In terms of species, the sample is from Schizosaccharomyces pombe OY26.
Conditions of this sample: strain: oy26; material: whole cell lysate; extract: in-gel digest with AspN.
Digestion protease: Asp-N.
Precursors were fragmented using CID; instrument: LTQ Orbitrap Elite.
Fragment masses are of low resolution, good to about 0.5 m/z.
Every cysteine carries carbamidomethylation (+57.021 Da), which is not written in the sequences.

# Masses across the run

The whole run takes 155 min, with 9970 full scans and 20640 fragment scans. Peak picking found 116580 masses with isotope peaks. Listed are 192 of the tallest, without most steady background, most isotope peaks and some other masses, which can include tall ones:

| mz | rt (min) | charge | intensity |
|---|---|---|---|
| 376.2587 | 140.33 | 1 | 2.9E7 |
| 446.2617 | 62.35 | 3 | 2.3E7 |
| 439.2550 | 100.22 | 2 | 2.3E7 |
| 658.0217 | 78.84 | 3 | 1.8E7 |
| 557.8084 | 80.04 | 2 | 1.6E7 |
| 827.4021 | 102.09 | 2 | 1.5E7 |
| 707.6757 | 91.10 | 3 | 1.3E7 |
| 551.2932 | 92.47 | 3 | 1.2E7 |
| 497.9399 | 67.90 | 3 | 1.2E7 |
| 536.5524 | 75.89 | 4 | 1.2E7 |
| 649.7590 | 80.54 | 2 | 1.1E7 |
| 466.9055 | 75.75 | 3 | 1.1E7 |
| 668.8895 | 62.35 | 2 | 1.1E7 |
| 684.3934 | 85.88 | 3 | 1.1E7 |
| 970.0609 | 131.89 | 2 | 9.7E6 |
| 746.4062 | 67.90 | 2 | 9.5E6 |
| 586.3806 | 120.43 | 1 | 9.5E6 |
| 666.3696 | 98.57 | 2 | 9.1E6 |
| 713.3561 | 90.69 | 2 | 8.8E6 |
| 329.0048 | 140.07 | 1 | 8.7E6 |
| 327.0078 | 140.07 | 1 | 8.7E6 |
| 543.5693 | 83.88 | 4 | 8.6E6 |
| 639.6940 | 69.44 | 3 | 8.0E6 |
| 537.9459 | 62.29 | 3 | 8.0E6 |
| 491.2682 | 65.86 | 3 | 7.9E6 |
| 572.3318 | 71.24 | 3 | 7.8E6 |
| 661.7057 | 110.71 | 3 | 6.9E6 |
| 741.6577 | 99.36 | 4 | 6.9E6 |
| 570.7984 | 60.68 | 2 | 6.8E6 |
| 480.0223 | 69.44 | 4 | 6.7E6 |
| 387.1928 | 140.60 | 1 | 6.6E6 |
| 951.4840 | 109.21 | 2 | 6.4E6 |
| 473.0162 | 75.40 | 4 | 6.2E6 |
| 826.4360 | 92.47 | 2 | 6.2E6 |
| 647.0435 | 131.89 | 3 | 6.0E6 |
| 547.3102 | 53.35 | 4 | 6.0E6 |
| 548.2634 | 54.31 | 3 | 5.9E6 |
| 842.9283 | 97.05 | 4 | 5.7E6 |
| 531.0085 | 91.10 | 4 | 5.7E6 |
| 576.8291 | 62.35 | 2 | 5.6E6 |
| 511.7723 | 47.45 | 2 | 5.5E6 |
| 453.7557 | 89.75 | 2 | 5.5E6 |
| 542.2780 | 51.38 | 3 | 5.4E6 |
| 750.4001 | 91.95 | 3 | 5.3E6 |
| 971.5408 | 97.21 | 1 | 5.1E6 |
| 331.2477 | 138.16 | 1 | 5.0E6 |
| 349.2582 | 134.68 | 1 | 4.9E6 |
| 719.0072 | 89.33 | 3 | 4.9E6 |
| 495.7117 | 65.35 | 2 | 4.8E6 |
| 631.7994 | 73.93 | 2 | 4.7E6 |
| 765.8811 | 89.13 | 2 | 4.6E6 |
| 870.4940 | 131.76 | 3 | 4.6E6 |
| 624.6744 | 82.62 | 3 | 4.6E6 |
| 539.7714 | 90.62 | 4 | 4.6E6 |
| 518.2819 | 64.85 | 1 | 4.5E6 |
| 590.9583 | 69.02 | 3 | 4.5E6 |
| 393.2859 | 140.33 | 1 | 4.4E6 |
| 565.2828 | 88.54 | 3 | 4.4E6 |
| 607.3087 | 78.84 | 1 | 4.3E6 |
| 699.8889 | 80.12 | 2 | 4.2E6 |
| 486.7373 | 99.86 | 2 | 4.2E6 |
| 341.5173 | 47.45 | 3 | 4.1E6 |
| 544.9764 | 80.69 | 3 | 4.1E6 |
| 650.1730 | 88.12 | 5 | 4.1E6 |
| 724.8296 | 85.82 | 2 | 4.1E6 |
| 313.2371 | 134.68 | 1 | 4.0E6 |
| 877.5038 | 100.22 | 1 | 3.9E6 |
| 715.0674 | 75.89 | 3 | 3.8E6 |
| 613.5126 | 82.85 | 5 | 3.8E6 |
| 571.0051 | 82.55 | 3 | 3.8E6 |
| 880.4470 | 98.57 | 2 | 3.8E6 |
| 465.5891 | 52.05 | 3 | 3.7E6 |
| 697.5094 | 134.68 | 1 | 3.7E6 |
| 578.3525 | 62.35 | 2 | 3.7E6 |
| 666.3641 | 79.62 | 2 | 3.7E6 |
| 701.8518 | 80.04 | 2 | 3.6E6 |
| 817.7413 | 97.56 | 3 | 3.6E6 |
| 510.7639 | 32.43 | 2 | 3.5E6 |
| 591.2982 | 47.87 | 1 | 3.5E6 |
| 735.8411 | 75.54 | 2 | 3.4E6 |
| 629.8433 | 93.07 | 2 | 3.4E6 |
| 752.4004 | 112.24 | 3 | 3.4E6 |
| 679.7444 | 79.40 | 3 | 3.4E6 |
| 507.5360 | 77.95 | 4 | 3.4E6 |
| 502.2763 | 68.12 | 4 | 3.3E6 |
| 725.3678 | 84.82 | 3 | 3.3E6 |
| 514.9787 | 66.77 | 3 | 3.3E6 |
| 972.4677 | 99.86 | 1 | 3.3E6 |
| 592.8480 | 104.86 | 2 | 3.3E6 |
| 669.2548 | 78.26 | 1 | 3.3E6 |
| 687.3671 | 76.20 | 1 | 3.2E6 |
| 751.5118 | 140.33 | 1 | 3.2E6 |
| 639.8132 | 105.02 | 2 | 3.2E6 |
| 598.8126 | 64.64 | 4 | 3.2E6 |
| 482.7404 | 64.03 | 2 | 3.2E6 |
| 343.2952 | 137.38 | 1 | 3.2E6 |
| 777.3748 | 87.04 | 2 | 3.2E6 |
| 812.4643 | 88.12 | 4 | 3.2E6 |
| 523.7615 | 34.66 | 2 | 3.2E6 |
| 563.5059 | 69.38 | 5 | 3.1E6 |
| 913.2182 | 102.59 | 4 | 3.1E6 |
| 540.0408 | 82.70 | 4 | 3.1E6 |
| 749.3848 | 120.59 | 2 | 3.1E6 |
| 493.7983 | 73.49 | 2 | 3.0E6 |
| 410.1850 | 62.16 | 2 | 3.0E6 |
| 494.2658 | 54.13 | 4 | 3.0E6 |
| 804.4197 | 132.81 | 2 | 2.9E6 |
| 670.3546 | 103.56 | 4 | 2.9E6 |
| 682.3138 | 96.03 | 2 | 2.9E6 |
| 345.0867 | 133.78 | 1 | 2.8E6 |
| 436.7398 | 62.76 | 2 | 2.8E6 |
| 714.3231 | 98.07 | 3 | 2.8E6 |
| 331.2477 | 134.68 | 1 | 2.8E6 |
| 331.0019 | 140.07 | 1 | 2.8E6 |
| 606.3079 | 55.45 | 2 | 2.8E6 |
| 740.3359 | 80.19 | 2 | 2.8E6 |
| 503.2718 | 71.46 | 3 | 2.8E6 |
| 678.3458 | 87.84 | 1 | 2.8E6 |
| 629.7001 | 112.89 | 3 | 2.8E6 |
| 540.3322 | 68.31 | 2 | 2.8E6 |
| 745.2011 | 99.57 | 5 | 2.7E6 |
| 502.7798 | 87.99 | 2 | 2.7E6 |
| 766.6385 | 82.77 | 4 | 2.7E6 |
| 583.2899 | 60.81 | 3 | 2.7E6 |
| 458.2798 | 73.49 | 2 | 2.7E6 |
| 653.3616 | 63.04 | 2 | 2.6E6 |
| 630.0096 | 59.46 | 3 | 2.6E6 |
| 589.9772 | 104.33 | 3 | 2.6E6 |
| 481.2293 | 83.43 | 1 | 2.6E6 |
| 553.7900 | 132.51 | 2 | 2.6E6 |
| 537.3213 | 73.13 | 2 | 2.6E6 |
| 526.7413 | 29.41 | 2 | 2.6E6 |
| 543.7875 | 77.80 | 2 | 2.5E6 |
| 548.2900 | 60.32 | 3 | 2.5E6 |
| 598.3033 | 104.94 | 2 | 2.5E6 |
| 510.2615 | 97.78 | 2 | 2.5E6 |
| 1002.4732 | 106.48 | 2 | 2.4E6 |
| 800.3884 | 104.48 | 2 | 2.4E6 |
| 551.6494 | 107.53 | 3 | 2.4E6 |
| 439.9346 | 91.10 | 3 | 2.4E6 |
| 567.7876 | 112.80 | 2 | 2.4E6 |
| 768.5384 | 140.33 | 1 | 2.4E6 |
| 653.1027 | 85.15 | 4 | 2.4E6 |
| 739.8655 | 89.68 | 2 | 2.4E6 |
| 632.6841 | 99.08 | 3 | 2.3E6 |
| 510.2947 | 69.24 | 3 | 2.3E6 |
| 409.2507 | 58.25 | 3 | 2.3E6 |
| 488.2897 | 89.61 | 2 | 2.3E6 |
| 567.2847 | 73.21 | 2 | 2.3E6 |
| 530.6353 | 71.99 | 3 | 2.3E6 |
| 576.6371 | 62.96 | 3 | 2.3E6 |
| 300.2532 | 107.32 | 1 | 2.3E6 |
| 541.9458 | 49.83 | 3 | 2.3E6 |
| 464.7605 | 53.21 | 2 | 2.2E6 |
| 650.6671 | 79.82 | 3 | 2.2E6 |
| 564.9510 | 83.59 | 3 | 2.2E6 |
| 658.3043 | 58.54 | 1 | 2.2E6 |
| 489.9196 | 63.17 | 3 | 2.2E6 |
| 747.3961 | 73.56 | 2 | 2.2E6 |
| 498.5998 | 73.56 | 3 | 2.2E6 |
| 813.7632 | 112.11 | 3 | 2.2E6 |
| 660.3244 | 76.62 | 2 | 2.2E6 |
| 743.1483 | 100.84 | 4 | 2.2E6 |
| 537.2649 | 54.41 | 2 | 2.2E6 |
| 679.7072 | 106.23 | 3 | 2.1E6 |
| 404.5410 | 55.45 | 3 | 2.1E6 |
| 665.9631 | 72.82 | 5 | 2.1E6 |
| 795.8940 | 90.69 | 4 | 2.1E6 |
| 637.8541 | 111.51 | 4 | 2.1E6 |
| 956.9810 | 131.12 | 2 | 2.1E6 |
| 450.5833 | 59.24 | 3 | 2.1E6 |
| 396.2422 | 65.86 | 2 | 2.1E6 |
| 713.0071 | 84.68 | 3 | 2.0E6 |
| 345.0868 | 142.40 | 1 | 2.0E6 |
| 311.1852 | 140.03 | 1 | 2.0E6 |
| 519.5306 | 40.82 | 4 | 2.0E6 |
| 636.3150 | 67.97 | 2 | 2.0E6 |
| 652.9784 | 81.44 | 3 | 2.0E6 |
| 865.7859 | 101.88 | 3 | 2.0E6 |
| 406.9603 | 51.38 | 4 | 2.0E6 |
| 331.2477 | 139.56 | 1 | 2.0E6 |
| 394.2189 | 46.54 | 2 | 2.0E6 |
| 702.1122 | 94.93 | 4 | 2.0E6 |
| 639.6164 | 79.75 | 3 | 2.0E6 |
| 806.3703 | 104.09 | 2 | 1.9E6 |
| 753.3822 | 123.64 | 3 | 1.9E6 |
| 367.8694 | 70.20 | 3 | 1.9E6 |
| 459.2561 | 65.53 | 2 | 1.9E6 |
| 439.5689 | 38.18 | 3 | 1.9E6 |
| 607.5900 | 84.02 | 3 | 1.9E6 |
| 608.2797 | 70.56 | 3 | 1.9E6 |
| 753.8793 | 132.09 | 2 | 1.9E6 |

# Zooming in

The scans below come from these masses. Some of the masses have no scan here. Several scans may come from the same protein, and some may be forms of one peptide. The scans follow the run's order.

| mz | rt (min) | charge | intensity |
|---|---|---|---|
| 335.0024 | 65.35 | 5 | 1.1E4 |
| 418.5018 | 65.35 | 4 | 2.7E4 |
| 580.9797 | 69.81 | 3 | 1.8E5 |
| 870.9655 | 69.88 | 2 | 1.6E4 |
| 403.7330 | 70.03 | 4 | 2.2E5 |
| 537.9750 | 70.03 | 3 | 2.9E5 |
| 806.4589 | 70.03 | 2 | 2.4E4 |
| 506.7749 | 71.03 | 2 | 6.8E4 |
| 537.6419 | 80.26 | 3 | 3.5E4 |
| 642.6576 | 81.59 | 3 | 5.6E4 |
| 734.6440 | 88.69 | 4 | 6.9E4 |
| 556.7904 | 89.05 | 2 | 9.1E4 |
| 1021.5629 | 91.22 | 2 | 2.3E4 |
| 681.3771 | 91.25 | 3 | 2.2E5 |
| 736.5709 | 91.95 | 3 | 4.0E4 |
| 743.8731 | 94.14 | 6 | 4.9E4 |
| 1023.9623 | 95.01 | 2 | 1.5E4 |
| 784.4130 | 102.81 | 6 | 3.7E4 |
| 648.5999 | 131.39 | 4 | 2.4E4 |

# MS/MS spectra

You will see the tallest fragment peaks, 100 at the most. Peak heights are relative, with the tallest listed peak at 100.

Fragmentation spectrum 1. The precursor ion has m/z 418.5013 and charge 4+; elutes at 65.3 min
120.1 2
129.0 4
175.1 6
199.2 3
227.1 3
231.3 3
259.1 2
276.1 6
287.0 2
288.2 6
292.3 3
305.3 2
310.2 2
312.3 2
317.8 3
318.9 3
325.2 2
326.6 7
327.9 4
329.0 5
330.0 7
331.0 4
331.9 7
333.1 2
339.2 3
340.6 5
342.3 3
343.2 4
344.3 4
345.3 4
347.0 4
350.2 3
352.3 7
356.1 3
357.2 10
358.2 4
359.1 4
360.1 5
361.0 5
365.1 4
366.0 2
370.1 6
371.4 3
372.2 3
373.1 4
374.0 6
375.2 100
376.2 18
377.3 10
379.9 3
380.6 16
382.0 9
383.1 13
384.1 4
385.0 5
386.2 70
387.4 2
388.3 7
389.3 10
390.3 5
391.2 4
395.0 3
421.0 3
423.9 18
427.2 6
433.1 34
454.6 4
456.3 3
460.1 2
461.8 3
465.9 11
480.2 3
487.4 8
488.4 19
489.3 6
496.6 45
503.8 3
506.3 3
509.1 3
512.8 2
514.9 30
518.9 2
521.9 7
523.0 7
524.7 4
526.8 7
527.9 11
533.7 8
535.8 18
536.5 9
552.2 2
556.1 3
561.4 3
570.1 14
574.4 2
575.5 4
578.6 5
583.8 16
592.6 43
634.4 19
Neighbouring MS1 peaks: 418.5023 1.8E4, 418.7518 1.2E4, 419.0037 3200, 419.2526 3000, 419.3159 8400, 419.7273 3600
Sequence: (+42.01)-SFKKFPRHLLSIR
Conf.: 0.99
Protein: Ornithine carbamoyltransferase, mitochondrial (arg3, P31317)
Interpreted peaks: y1 (175.1); y3 (375.2); y4 (488.4); y8++ (496.6); y9++ (570.1); y10++ (634.4); y11+++ (465.9); y12+++ (514.9); b6++ (389.3); b8++ (535.8); b9++ (592.6); b10+++ (433.1); y3-H2O (357.2); Imm-F (120.1); y3 isotope (376.2); y4 isotope (489.3)

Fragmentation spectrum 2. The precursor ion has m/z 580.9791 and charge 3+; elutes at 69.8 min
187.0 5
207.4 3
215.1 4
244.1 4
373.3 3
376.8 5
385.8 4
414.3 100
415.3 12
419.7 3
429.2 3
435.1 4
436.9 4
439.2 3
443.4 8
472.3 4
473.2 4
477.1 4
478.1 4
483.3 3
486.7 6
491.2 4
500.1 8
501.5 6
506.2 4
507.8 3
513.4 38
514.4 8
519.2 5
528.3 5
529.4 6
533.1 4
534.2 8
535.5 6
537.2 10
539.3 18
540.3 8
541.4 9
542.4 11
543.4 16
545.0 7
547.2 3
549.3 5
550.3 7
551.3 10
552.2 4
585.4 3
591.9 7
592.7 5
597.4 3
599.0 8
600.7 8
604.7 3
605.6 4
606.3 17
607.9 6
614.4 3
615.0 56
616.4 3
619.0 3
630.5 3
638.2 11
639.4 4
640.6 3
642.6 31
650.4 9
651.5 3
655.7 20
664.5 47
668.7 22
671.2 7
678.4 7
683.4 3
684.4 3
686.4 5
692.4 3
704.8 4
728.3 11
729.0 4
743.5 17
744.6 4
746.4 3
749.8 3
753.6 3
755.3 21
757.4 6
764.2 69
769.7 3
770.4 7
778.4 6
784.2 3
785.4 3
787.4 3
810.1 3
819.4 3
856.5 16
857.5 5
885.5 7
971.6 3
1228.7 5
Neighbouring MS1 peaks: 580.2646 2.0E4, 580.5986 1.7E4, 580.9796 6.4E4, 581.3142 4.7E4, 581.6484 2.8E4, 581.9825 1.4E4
Sequence: DVATRSIIDQEVPAAR
Conf.: 0.99
Protein: Carbamoyl phosphate synthase arginine-specific large chain, mitochondrial (arg4, O94313)
Interpreted peaks: y4 (414.3); y5 (513.4); y6 (642.6); y7 (770.4); y8 (885.5); y8++ (443.4); y9++ (500.1); y13++ (728.3); y14++ (764.2); b2 (215.1); b5 (543.4); b6 (630.5); b7 (743.5); b8 (856.5); b9 (971.6); b10++ (550.3); b11 (1228.7); b11++ (615.0); b12++ (664.5); b10-H2O++ (541.4); b12-H2O++ (655.7); y4 isotope (415.3); y5 isotope (514.4); b7 isotope (744.6); b8 isotope (857.5)

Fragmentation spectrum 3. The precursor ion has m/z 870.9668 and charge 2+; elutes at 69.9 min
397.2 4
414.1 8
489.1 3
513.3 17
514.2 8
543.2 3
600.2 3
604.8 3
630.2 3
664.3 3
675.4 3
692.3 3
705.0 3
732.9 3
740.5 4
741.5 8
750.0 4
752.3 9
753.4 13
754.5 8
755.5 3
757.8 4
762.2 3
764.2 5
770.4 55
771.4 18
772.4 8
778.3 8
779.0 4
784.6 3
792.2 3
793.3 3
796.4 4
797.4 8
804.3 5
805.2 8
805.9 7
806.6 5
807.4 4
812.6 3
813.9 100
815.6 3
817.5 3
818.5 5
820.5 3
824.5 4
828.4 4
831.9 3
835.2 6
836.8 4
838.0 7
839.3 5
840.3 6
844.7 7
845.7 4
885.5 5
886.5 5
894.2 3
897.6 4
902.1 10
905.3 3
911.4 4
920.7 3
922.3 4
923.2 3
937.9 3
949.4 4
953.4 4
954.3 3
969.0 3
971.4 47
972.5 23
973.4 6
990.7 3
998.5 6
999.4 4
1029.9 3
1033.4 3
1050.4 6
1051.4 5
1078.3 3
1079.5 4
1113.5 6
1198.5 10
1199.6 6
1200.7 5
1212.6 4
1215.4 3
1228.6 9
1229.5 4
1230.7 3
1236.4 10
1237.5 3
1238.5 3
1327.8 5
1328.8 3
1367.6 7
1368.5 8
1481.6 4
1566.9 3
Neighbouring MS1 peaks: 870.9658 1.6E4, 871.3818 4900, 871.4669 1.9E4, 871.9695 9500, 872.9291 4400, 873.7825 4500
The same neutral mass as scan 2, in a different charge state and at about the same time. The peaks in common include that scan's b5, b6, b9, b11, y4, y5 and y7.
Sequence: DVATRSIIDQEVPAAR
Conf.: 0.99
Protein: Carbamoyl phosphate synthase arginine-specific large chain, mitochondrial (arg4, O94313)
Interpreted peaks: y4 (414.1); y5 (513.3); y7 (770.4); y9 (998.5); y11 (1198.5); y15++ (813.9); b5 (543.2); b6 (630.2); b9 (971.4); b11 (1228.6); b15 (1566.9); y4-NH3 (397.2); y7-H2O (752.3); y7-NH3 (753.4); b8-NH3 (839.3); b9-H2O (953.4); a8 (828.4); y7-NH3 isotope (754.5); y7 isotope (771.4); b9 isotope (972.5); y9 isotope (999.4); y11 isotope (1199.6); b11 isotope (1229.5)

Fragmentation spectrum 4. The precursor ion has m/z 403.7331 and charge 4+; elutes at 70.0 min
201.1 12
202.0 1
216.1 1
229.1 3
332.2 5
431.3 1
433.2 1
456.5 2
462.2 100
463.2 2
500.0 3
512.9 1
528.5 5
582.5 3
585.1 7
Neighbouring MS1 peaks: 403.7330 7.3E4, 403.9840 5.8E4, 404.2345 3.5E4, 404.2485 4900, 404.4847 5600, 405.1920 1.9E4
Sequence: DLSKLGYKLYVANK
Conf.: 0.99
Protein: Carbamoyl phosphate synthase arginine-specific large chain, mitochondrial (arg4, O94313)
Interpreted peaks: y3 (332.2); y9++ (528.5); y10++ (585.1); y12+++ (462.2); b2 (229.1); b10-H2O++ (582.5); a2 (201.1)

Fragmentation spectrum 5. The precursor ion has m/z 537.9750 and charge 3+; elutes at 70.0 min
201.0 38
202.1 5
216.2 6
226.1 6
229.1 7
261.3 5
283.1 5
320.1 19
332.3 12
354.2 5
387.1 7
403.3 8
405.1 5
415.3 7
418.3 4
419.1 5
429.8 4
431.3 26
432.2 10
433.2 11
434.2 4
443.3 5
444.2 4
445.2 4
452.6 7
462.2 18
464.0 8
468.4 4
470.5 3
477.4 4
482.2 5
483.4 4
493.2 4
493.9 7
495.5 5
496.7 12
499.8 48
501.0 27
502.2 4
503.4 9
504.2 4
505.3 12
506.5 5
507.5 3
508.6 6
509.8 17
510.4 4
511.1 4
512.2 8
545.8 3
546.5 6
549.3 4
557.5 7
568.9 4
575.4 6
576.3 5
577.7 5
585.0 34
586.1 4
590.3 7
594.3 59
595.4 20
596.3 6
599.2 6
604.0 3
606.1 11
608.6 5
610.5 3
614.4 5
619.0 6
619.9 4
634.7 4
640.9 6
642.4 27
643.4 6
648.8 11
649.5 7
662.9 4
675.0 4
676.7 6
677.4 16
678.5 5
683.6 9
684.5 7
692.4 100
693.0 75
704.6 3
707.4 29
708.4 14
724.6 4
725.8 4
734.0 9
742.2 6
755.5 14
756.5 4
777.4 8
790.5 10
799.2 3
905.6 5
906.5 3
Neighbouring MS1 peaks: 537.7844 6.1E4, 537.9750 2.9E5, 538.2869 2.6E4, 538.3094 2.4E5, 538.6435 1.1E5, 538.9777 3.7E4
The same neutral mass as scan 4, at another charge and at about the same time. The peaks in common include that scan's b2, y3, y10++ and y12+++.
Sequence: DLSKLGYKLYVANK
Conf.: 0.99
Protein: Carbamoyl phosphate synthase arginine-specific large chain, mitochondrial (arg4, O94313)
Interpreted peaks: y2 (261.3); y3 (332.3); y4 (431.3); y5 (594.3); y6 (707.4); y10++ (585.0); y11++ (648.8); y11+++ (433.2); y12++ (692.4); y12+++ (462.2); b2 (229.1); b5 (557.5); b6 (614.4); b7 (777.4); b8 (905.6); b9++ (509.8); y12-H2O++ (683.6); a2 (201.0); y8++ or y13+++ (499.8); y4 isotope (432.2); y5 isotope (595.4); y6 isotope (708.4); b8 isotope (906.5)

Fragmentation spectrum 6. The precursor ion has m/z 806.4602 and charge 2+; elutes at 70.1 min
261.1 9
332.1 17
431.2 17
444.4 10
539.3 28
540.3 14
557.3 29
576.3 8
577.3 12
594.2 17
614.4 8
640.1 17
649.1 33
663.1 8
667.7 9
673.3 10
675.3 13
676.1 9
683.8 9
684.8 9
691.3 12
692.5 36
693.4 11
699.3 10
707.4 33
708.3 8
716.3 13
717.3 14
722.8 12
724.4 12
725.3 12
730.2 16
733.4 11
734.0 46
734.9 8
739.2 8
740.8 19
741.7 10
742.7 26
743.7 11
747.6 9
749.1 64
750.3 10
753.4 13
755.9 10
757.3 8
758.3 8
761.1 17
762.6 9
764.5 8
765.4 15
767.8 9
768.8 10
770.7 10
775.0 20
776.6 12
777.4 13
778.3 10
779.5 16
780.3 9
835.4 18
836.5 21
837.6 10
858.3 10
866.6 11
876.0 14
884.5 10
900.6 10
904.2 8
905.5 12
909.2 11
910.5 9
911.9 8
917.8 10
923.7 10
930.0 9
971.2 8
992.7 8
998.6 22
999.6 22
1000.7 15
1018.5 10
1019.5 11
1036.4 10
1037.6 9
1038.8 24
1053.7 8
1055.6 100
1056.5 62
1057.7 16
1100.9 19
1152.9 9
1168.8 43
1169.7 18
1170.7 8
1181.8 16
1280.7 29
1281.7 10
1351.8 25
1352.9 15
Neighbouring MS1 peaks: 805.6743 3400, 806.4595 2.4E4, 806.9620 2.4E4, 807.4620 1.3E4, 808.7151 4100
The same neutral mass as scan 5, in a different charge state and at about the same time. The peaks in common include that scan's b8, y2, y3, y4, y5, y6, y11++ and y12++.
Sequence: DLSKLGYKLYVANK
Conf.: 0.99
Protein: Carbamoyl phosphate synthase arginine-specific large chain, mitochondrial (arg4, O94313)
Interpreted peaks: y2 (261.1); y3 (332.1); y4 (431.2); y5 (594.2); y6 (707.4); y7 (835.4); y8 (998.6); y9 (1055.6); y10 (1168.8); y11++ (649.1); y12++ (692.5); y13++ (749.1); b5 (557.3); b6 (614.4); b7 (777.4); b8 (905.5); b9 (1018.5); b11 (1280.7); b12 (1351.8); y5-H2O (576.3); y5-NH3 (577.3); b5-H2O (539.3); y6 isotope (708.3); y9 isotope (1056.5); y10 isotope (1169.7); b11 isotope (1281.7); b12 isotope (1352.9)

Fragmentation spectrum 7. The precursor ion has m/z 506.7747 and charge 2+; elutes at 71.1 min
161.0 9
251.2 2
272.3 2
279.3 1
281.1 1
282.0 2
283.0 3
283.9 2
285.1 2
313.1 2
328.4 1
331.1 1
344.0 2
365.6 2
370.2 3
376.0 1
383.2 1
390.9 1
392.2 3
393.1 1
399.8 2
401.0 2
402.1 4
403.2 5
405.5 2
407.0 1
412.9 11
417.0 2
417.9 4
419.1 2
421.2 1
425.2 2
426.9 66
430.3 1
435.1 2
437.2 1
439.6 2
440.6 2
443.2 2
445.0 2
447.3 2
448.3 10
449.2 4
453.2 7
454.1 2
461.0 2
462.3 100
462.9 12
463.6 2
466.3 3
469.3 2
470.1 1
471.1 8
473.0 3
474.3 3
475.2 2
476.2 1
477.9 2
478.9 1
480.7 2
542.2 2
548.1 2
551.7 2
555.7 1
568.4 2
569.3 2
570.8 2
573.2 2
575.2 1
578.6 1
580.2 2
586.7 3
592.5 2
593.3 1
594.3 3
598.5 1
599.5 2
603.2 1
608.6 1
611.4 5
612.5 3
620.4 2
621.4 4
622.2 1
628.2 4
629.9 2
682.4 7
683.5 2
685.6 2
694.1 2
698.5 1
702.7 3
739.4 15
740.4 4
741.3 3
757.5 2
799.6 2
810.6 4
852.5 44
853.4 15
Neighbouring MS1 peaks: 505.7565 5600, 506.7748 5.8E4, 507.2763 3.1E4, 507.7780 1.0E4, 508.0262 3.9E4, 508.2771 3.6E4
Sequence: DRPELAGIAA
Conf.: 0.99
Protein: Carbamoyl phosphate synthase arginine-specific large chain, mitochondrial (arg4, O94313)
Interpreted peaks: y2 (161.0); y5 (402.1); b5 (611.4); b6 (682.4); b7 (739.4); b8 (852.5); b8++ (426.9); b9++ (462.3); b5-NH3 (594.3); b6 isotope (683.5); b7 isotope (740.4); b8 isotope (853.4)

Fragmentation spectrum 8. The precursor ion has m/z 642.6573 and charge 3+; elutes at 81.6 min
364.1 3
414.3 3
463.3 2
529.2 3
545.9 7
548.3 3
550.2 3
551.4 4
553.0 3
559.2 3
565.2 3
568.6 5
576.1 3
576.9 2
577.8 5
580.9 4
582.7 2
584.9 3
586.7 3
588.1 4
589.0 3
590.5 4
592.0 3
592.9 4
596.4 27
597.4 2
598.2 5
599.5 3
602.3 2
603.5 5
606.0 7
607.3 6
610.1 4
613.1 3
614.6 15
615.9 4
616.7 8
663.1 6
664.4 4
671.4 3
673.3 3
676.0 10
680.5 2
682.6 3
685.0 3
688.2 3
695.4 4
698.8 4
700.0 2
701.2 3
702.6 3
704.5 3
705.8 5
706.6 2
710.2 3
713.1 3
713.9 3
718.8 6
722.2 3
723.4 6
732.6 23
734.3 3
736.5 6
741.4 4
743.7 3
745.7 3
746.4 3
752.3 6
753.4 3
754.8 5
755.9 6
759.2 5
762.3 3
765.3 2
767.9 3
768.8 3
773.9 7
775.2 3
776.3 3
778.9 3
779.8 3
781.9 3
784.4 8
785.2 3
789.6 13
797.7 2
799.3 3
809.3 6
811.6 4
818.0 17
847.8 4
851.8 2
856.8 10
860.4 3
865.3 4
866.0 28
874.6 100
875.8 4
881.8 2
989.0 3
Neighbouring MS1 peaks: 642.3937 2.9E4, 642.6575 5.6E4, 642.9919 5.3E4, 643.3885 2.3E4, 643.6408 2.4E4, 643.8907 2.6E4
Sequence: DVATLAKHASCPVINGLC
Conf.: 0.99
Protein: Ornithine carbamoyltransferase, mitochondrial (arg3, P31317)
Interpreted peaks: y11++ (614.6); y16++ (856.8); b13++ (676.0); b14++ (732.6); b15++ (789.6); b16++ (818.0); b17++ (874.6)

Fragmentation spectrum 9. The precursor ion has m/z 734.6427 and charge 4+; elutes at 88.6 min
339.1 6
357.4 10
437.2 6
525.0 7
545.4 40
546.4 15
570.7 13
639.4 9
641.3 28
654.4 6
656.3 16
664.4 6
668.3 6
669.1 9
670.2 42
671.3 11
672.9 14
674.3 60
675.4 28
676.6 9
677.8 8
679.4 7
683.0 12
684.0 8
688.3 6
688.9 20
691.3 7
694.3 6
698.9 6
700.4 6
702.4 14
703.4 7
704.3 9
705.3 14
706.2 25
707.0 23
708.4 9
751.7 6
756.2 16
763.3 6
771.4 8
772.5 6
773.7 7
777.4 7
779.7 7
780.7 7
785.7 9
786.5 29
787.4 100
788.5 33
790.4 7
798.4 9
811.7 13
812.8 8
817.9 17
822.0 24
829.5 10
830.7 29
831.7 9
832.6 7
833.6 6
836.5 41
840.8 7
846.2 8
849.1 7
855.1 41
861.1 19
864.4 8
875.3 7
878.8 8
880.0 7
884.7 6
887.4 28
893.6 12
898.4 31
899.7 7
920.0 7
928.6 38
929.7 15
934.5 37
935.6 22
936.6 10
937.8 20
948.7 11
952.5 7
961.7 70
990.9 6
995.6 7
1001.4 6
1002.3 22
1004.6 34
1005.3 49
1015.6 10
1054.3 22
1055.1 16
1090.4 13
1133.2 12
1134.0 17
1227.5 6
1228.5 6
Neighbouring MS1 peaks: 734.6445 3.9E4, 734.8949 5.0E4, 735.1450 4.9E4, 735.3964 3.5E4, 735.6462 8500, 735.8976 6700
Sequence: DKLENASAVSPDHPVVITKFIEGAREL
Conf.: 0.99
Protein: Carbamoyl phosphate synthase arginine-specific large chain, mitochondrial (arg4, O94313)
Interpreted peaks: y5 (545.4); y6 (674.3); y7 (787.4); y8 (934.5); y14++ (786.5); y15++ (855.1); y18++ (1004.6); y18+++ (670.2); y19++ (1054.3); y21++ (1133.2); y25+++ (898.4); b8 (829.5); b10 (1015.6); b12 (1227.5); b13++ (683.0); b16++ (830.7); b18++ (937.8); y6-H2O (656.3); b6-NH3 (654.4); b9 or b18-H2O++ (928.6); y5 isotope (546.4); y6 isotope (675.4); y7 isotope (788.5); y8 isotope (935.6)

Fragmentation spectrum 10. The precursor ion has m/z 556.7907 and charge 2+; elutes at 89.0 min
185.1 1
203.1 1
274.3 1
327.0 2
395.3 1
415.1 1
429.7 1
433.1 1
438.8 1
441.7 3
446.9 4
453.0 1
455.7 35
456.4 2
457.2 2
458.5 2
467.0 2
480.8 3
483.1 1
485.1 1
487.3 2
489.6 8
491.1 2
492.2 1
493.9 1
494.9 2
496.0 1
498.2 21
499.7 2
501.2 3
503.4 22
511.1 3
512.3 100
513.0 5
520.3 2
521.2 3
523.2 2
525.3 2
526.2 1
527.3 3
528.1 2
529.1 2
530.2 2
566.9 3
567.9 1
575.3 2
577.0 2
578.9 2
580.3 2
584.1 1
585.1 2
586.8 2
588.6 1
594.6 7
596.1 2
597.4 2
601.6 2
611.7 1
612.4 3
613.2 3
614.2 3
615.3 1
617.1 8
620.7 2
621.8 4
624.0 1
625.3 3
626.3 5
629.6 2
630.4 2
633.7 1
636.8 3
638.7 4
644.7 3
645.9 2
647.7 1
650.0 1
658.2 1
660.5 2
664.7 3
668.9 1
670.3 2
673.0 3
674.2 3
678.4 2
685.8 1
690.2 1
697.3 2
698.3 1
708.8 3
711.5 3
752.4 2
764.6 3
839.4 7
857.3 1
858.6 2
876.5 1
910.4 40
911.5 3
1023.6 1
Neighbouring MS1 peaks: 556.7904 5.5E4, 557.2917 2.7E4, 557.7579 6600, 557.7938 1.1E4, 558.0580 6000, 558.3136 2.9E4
Sequence: DTFHPLQALA
Conf.: 0.90
Protein: Ornithine carbamoyltransferase, mitochondrial (arg3, P31317)
Interpreted peaks: y6 (612.4); b4 (501.2); b6 (711.5); b7 (839.4); b8 (910.4); b8++ (455.7); b9++ (512.3); y5-NH3 (498.2); b9-H2O++ (503.4); b8 isotope (911.5)

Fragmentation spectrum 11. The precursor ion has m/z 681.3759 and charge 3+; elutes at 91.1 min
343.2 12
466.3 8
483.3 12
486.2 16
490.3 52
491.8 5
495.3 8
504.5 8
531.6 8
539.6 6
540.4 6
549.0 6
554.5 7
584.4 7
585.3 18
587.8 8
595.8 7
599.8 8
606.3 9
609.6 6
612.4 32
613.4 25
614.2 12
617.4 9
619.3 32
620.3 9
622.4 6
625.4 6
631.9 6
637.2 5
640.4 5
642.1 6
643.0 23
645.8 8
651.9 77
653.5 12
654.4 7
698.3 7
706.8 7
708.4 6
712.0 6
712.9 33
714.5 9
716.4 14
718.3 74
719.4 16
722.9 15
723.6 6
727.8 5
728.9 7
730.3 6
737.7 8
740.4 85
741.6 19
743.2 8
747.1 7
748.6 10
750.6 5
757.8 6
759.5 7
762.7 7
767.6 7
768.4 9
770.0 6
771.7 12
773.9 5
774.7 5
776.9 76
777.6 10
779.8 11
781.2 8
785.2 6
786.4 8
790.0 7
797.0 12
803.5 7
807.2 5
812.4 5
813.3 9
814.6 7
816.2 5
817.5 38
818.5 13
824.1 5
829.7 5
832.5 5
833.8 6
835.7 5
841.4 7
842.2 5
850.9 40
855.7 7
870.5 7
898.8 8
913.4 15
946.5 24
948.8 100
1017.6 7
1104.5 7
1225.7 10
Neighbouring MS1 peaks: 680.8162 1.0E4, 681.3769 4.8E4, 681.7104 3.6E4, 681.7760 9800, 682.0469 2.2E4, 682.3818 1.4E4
Sequence: DAAKLLQPTSAEVVEFPVK
Conf.: 0.99
Protein: Carbamoyl phosphate synthase arginine-specific large chain, mitochondrial (arg4, O94313)
Interpreted peaks: y3 (343.2); y4 (490.3); y5 (619.3); y6 (718.3); y7 (817.5); y8 (946.5); y9 (1017.6); y10 (1104.5); y12++ (651.9); b6 (612.4); b7 (740.4); b12 (1225.7); b14++ (712.9); b15++ (776.9); b16++ (850.9); b17++ (898.8); b18++ (948.8); b10-H2O++ (504.5); y12-H2O++ or y18+++ (643.0); y5 isotope (620.3); y6 isotope (719.4); y7 isotope (818.5)

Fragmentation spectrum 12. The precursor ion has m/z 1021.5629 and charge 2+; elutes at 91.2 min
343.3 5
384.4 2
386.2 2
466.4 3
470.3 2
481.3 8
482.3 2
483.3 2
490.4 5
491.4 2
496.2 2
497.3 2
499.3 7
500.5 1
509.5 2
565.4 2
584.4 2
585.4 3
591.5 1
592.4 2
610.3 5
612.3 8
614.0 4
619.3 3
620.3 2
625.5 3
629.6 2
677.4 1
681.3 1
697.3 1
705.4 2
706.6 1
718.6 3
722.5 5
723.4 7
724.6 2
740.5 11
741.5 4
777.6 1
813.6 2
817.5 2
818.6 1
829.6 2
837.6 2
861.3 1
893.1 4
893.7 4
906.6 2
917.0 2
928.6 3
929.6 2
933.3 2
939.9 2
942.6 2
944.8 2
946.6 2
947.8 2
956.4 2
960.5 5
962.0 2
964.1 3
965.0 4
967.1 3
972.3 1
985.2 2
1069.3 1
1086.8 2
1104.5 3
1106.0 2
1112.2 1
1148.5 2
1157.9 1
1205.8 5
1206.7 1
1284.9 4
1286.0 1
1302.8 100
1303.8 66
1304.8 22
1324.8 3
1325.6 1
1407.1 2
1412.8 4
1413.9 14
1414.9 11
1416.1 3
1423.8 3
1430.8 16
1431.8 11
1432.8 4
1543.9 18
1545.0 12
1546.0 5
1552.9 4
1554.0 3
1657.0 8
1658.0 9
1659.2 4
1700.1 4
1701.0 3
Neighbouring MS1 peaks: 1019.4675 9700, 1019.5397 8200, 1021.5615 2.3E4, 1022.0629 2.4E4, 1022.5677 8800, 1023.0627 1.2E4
The same neutral mass as scan 11, at another charge and at about the same time. The peaks in common include that scan's b7, y3, y4, y5, y6, y7, y8 and y10.
Sequence: DAAKLLQPTSAEVVEFPVK
Conf.: 0.99
Protein: Carbamoyl phosphate synthase arginine-specific large chain, mitochondrial (arg4, O94313)
Interpreted peaks: y3 (343.3); y4 (490.4); y5 (619.3); y6 (718.6); y7 (817.5); y8 (946.6); y10 (1104.5); y11 (1205.8); y12 (1302.8); y13 (1430.8); y14 (1543.9); y15 (1657.0); y16++ (893.1); y18++ (964.1); b4 (386.2); b5 (499.3); b6 (612.3); b7 (740.5); b13 (1324.8); b14 (1423.8); b15 (1552.9); b16 (1700.1); y12-H2O (1284.9); y13-H2O (1412.8); y13-NH3 (1413.9); b5-H2O (481.3); b7-H2O (722.5); b7-NH3 (723.4); y4 isotope (491.4); b5 isotope (500.5); b7-NH3 isotope (724.6); b7 isotope (741.5); y7 isotope (818.6); y11 isotope (1206.7); y12-H2O isotope (1286.0); y12 isotope (1303.8); b13 isotope (1325.6); y13-NH3 isotope (1414.9); y13 isotope (1431.8); y14 isotope (1545.0); b15 isotope (1554.0); y15 isotope (1658.0); b16 isotope (1701.0)

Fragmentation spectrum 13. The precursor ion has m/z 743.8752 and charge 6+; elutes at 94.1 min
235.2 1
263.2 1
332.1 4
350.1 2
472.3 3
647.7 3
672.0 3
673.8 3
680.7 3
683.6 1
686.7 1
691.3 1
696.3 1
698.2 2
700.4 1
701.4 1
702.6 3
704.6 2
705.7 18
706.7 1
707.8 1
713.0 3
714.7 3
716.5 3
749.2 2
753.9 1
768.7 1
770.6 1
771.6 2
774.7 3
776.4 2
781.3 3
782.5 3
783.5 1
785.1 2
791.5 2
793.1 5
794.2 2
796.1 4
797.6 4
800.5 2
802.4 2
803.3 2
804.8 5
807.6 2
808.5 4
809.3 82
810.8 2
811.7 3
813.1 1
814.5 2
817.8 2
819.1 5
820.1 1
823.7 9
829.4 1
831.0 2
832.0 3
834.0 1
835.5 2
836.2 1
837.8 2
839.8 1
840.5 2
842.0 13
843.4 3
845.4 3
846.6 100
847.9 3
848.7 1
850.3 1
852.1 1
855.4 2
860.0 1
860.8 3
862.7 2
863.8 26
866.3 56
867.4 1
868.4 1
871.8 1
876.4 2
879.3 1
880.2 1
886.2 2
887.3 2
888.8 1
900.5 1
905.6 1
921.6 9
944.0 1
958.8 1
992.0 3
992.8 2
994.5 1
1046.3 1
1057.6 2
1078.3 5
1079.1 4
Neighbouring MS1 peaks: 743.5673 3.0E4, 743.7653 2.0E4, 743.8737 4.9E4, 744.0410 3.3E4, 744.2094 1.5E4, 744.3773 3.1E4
Sequence: no peptide assigned

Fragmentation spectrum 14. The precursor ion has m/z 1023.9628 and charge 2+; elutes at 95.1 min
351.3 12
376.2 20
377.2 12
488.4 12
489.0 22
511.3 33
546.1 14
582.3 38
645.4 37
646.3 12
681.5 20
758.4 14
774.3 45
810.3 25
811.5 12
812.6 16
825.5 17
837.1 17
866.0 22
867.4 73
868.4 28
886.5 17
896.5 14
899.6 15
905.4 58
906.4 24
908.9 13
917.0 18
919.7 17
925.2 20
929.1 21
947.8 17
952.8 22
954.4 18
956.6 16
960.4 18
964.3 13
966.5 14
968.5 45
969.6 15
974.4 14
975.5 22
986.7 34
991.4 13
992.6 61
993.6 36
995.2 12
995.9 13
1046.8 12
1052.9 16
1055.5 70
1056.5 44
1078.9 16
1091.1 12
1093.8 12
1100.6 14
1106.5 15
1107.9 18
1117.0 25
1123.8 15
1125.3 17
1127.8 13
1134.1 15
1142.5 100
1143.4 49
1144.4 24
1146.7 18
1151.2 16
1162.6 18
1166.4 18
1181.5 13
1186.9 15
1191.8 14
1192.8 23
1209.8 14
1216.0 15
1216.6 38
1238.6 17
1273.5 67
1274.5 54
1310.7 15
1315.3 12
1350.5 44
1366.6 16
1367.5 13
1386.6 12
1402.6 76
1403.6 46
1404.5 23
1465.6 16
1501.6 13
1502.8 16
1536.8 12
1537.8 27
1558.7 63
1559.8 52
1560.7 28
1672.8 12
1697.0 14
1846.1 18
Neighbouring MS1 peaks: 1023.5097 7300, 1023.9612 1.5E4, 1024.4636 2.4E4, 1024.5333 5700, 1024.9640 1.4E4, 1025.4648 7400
Sequence: DPYLGVEMSSTGEVACFGK
Conf.: 0.99
Protein: Carbamoyl phosphate synthase arginine-specific large chain, mitochondrial (arg4, O94313)
Interpreted peaks: y3 (351.3); y4 (511.3); y5 (582.3); y7 (810.3); y8 (867.4); y9 (968.5); y10 (1055.5); y11 (1142.5); y12 (1273.5); y13 (1402.6); y14 (1501.6); y15 (1558.7); y18++ (966.5); b3 (376.2); b5 (546.1); b6 (645.4); b7 (774.3); b8 (905.4); b13 (1366.6); b14 (1465.6); b15 (1536.8); b9-H2O (974.4); b11-H2O (1162.6); b6 isotope (646.3); y7 isotope (811.5); y8 isotope (868.4); b8 isotope (906.4); y9 isotope (969.6); y10 isotope (1056.5); y11 isotope (1143.4); y12 isotope (1274.5); b13 isotope (1367.5); y13 isotope (1403.6); y15 isotope (1559.8)

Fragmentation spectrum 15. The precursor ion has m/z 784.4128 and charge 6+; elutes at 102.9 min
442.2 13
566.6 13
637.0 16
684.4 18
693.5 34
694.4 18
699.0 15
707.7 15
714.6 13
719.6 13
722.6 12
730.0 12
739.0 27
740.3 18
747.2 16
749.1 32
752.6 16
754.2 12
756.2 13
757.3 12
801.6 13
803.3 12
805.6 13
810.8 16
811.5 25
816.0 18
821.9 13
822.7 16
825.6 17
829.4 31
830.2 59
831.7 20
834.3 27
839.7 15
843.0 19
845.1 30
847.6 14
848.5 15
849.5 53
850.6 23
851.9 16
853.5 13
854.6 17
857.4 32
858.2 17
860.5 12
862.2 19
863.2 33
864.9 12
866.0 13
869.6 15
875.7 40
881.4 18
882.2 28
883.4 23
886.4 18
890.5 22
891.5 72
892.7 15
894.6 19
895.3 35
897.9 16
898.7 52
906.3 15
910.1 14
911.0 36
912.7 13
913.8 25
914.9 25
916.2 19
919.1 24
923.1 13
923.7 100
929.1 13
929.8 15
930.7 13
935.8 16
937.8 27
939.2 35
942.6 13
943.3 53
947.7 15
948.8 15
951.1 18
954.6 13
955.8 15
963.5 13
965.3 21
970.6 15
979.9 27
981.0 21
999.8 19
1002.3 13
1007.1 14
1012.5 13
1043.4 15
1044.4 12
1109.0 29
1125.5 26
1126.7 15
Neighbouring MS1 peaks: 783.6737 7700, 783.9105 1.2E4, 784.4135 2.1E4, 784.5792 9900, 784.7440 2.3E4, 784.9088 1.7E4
Sequence: DVNCAKLFVESLKEKLPSVLSEKKEMPSEVKRWSEWIGSH picked at isotope +1
Conf.: 0.85
Lower-ranked matches: another sequence or form - 0.15
Protein: Carbamoyl phosphate synthase arginine-specific large chain, mitochondrial (arg4, O94313)
Interpreted peaks: y14++ (849.5)

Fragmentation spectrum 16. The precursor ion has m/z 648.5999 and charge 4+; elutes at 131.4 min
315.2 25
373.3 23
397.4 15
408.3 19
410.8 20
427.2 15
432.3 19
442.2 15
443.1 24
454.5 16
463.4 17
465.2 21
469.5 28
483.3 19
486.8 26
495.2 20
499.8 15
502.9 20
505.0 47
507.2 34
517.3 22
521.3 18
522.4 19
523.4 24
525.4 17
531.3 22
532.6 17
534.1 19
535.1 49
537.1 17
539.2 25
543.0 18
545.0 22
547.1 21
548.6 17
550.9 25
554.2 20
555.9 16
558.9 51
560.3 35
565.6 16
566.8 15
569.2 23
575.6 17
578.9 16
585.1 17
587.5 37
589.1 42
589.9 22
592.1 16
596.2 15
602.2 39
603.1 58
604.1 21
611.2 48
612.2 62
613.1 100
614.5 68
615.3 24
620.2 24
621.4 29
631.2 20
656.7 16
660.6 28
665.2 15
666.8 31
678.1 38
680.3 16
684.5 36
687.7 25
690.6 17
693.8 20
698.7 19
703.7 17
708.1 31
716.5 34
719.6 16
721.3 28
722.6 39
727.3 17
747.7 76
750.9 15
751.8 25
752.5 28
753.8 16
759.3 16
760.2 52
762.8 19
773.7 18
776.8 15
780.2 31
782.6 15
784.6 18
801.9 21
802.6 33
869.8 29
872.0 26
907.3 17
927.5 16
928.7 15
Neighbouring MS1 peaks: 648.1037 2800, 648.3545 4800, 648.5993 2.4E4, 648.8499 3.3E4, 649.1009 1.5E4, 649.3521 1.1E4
Sequence: unknown

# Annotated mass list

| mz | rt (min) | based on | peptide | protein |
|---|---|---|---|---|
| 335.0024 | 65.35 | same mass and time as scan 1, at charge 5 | (+42.01)-SFKKFPRHLLSIR | arg3 |
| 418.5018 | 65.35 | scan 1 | (+42.01)-SFKKFPRHLLSIR | arg3 |
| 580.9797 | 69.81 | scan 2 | DVATRSIIDQEVPAAR | arg4 |
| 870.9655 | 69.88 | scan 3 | DVATRSIIDQEVPAAR | arg4 |
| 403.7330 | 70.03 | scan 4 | DLSKLGYKLYVANK | arg4 |
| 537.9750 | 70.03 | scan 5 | DLSKLGYKLYVANK | arg4 |
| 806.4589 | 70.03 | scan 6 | DLSKLGYKLYVANK | arg4 |
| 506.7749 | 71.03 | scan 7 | DRPELAGIAA | arg4 |
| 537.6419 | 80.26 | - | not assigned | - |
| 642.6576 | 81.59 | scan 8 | DVATLAKHASCPVINGLC | arg3 |
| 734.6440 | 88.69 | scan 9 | DKLENASAVSPDHPVVITKFIEGAREL | arg4 |
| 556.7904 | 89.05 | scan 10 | DTFHPLQALA | arg3 |
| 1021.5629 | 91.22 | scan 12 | DAAKLLQPTSAEVVEFPVK | arg4 |
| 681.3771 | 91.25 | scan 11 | DAAKLLQPTSAEVVEFPVK | arg4 |
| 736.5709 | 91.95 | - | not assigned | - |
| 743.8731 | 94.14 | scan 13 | not assigned | - |
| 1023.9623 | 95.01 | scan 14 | DPYLGVEMSSTGEVACFGK | arg4 |
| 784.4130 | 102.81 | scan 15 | DVNCAKLFVESLKEKLPSVLSEKKEMPSEVKRWSEWIGSH picked at isotope +1 | arg4 |
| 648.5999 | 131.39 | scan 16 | not assigned | - |

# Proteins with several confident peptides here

- Scans 1, 8 and 10: 3 peptides of Ornithine carbamoyltransferase, mitochondrial (arg3, P31317). These scans cover residues 2-14 and 120-147 of its 327 residues.
- Scans 2, 3, 4, 5, 6, 7, 9, 11, 12, 14 and 15: 7 peptides of Carbamoyl phosphate synthase arginine-specific large chain, mitochondrial (arg4, O94313). These scans cover residues 805-831, 939-954, 980-998, 1028-1070 and 1119-1158 of its 1160 residues.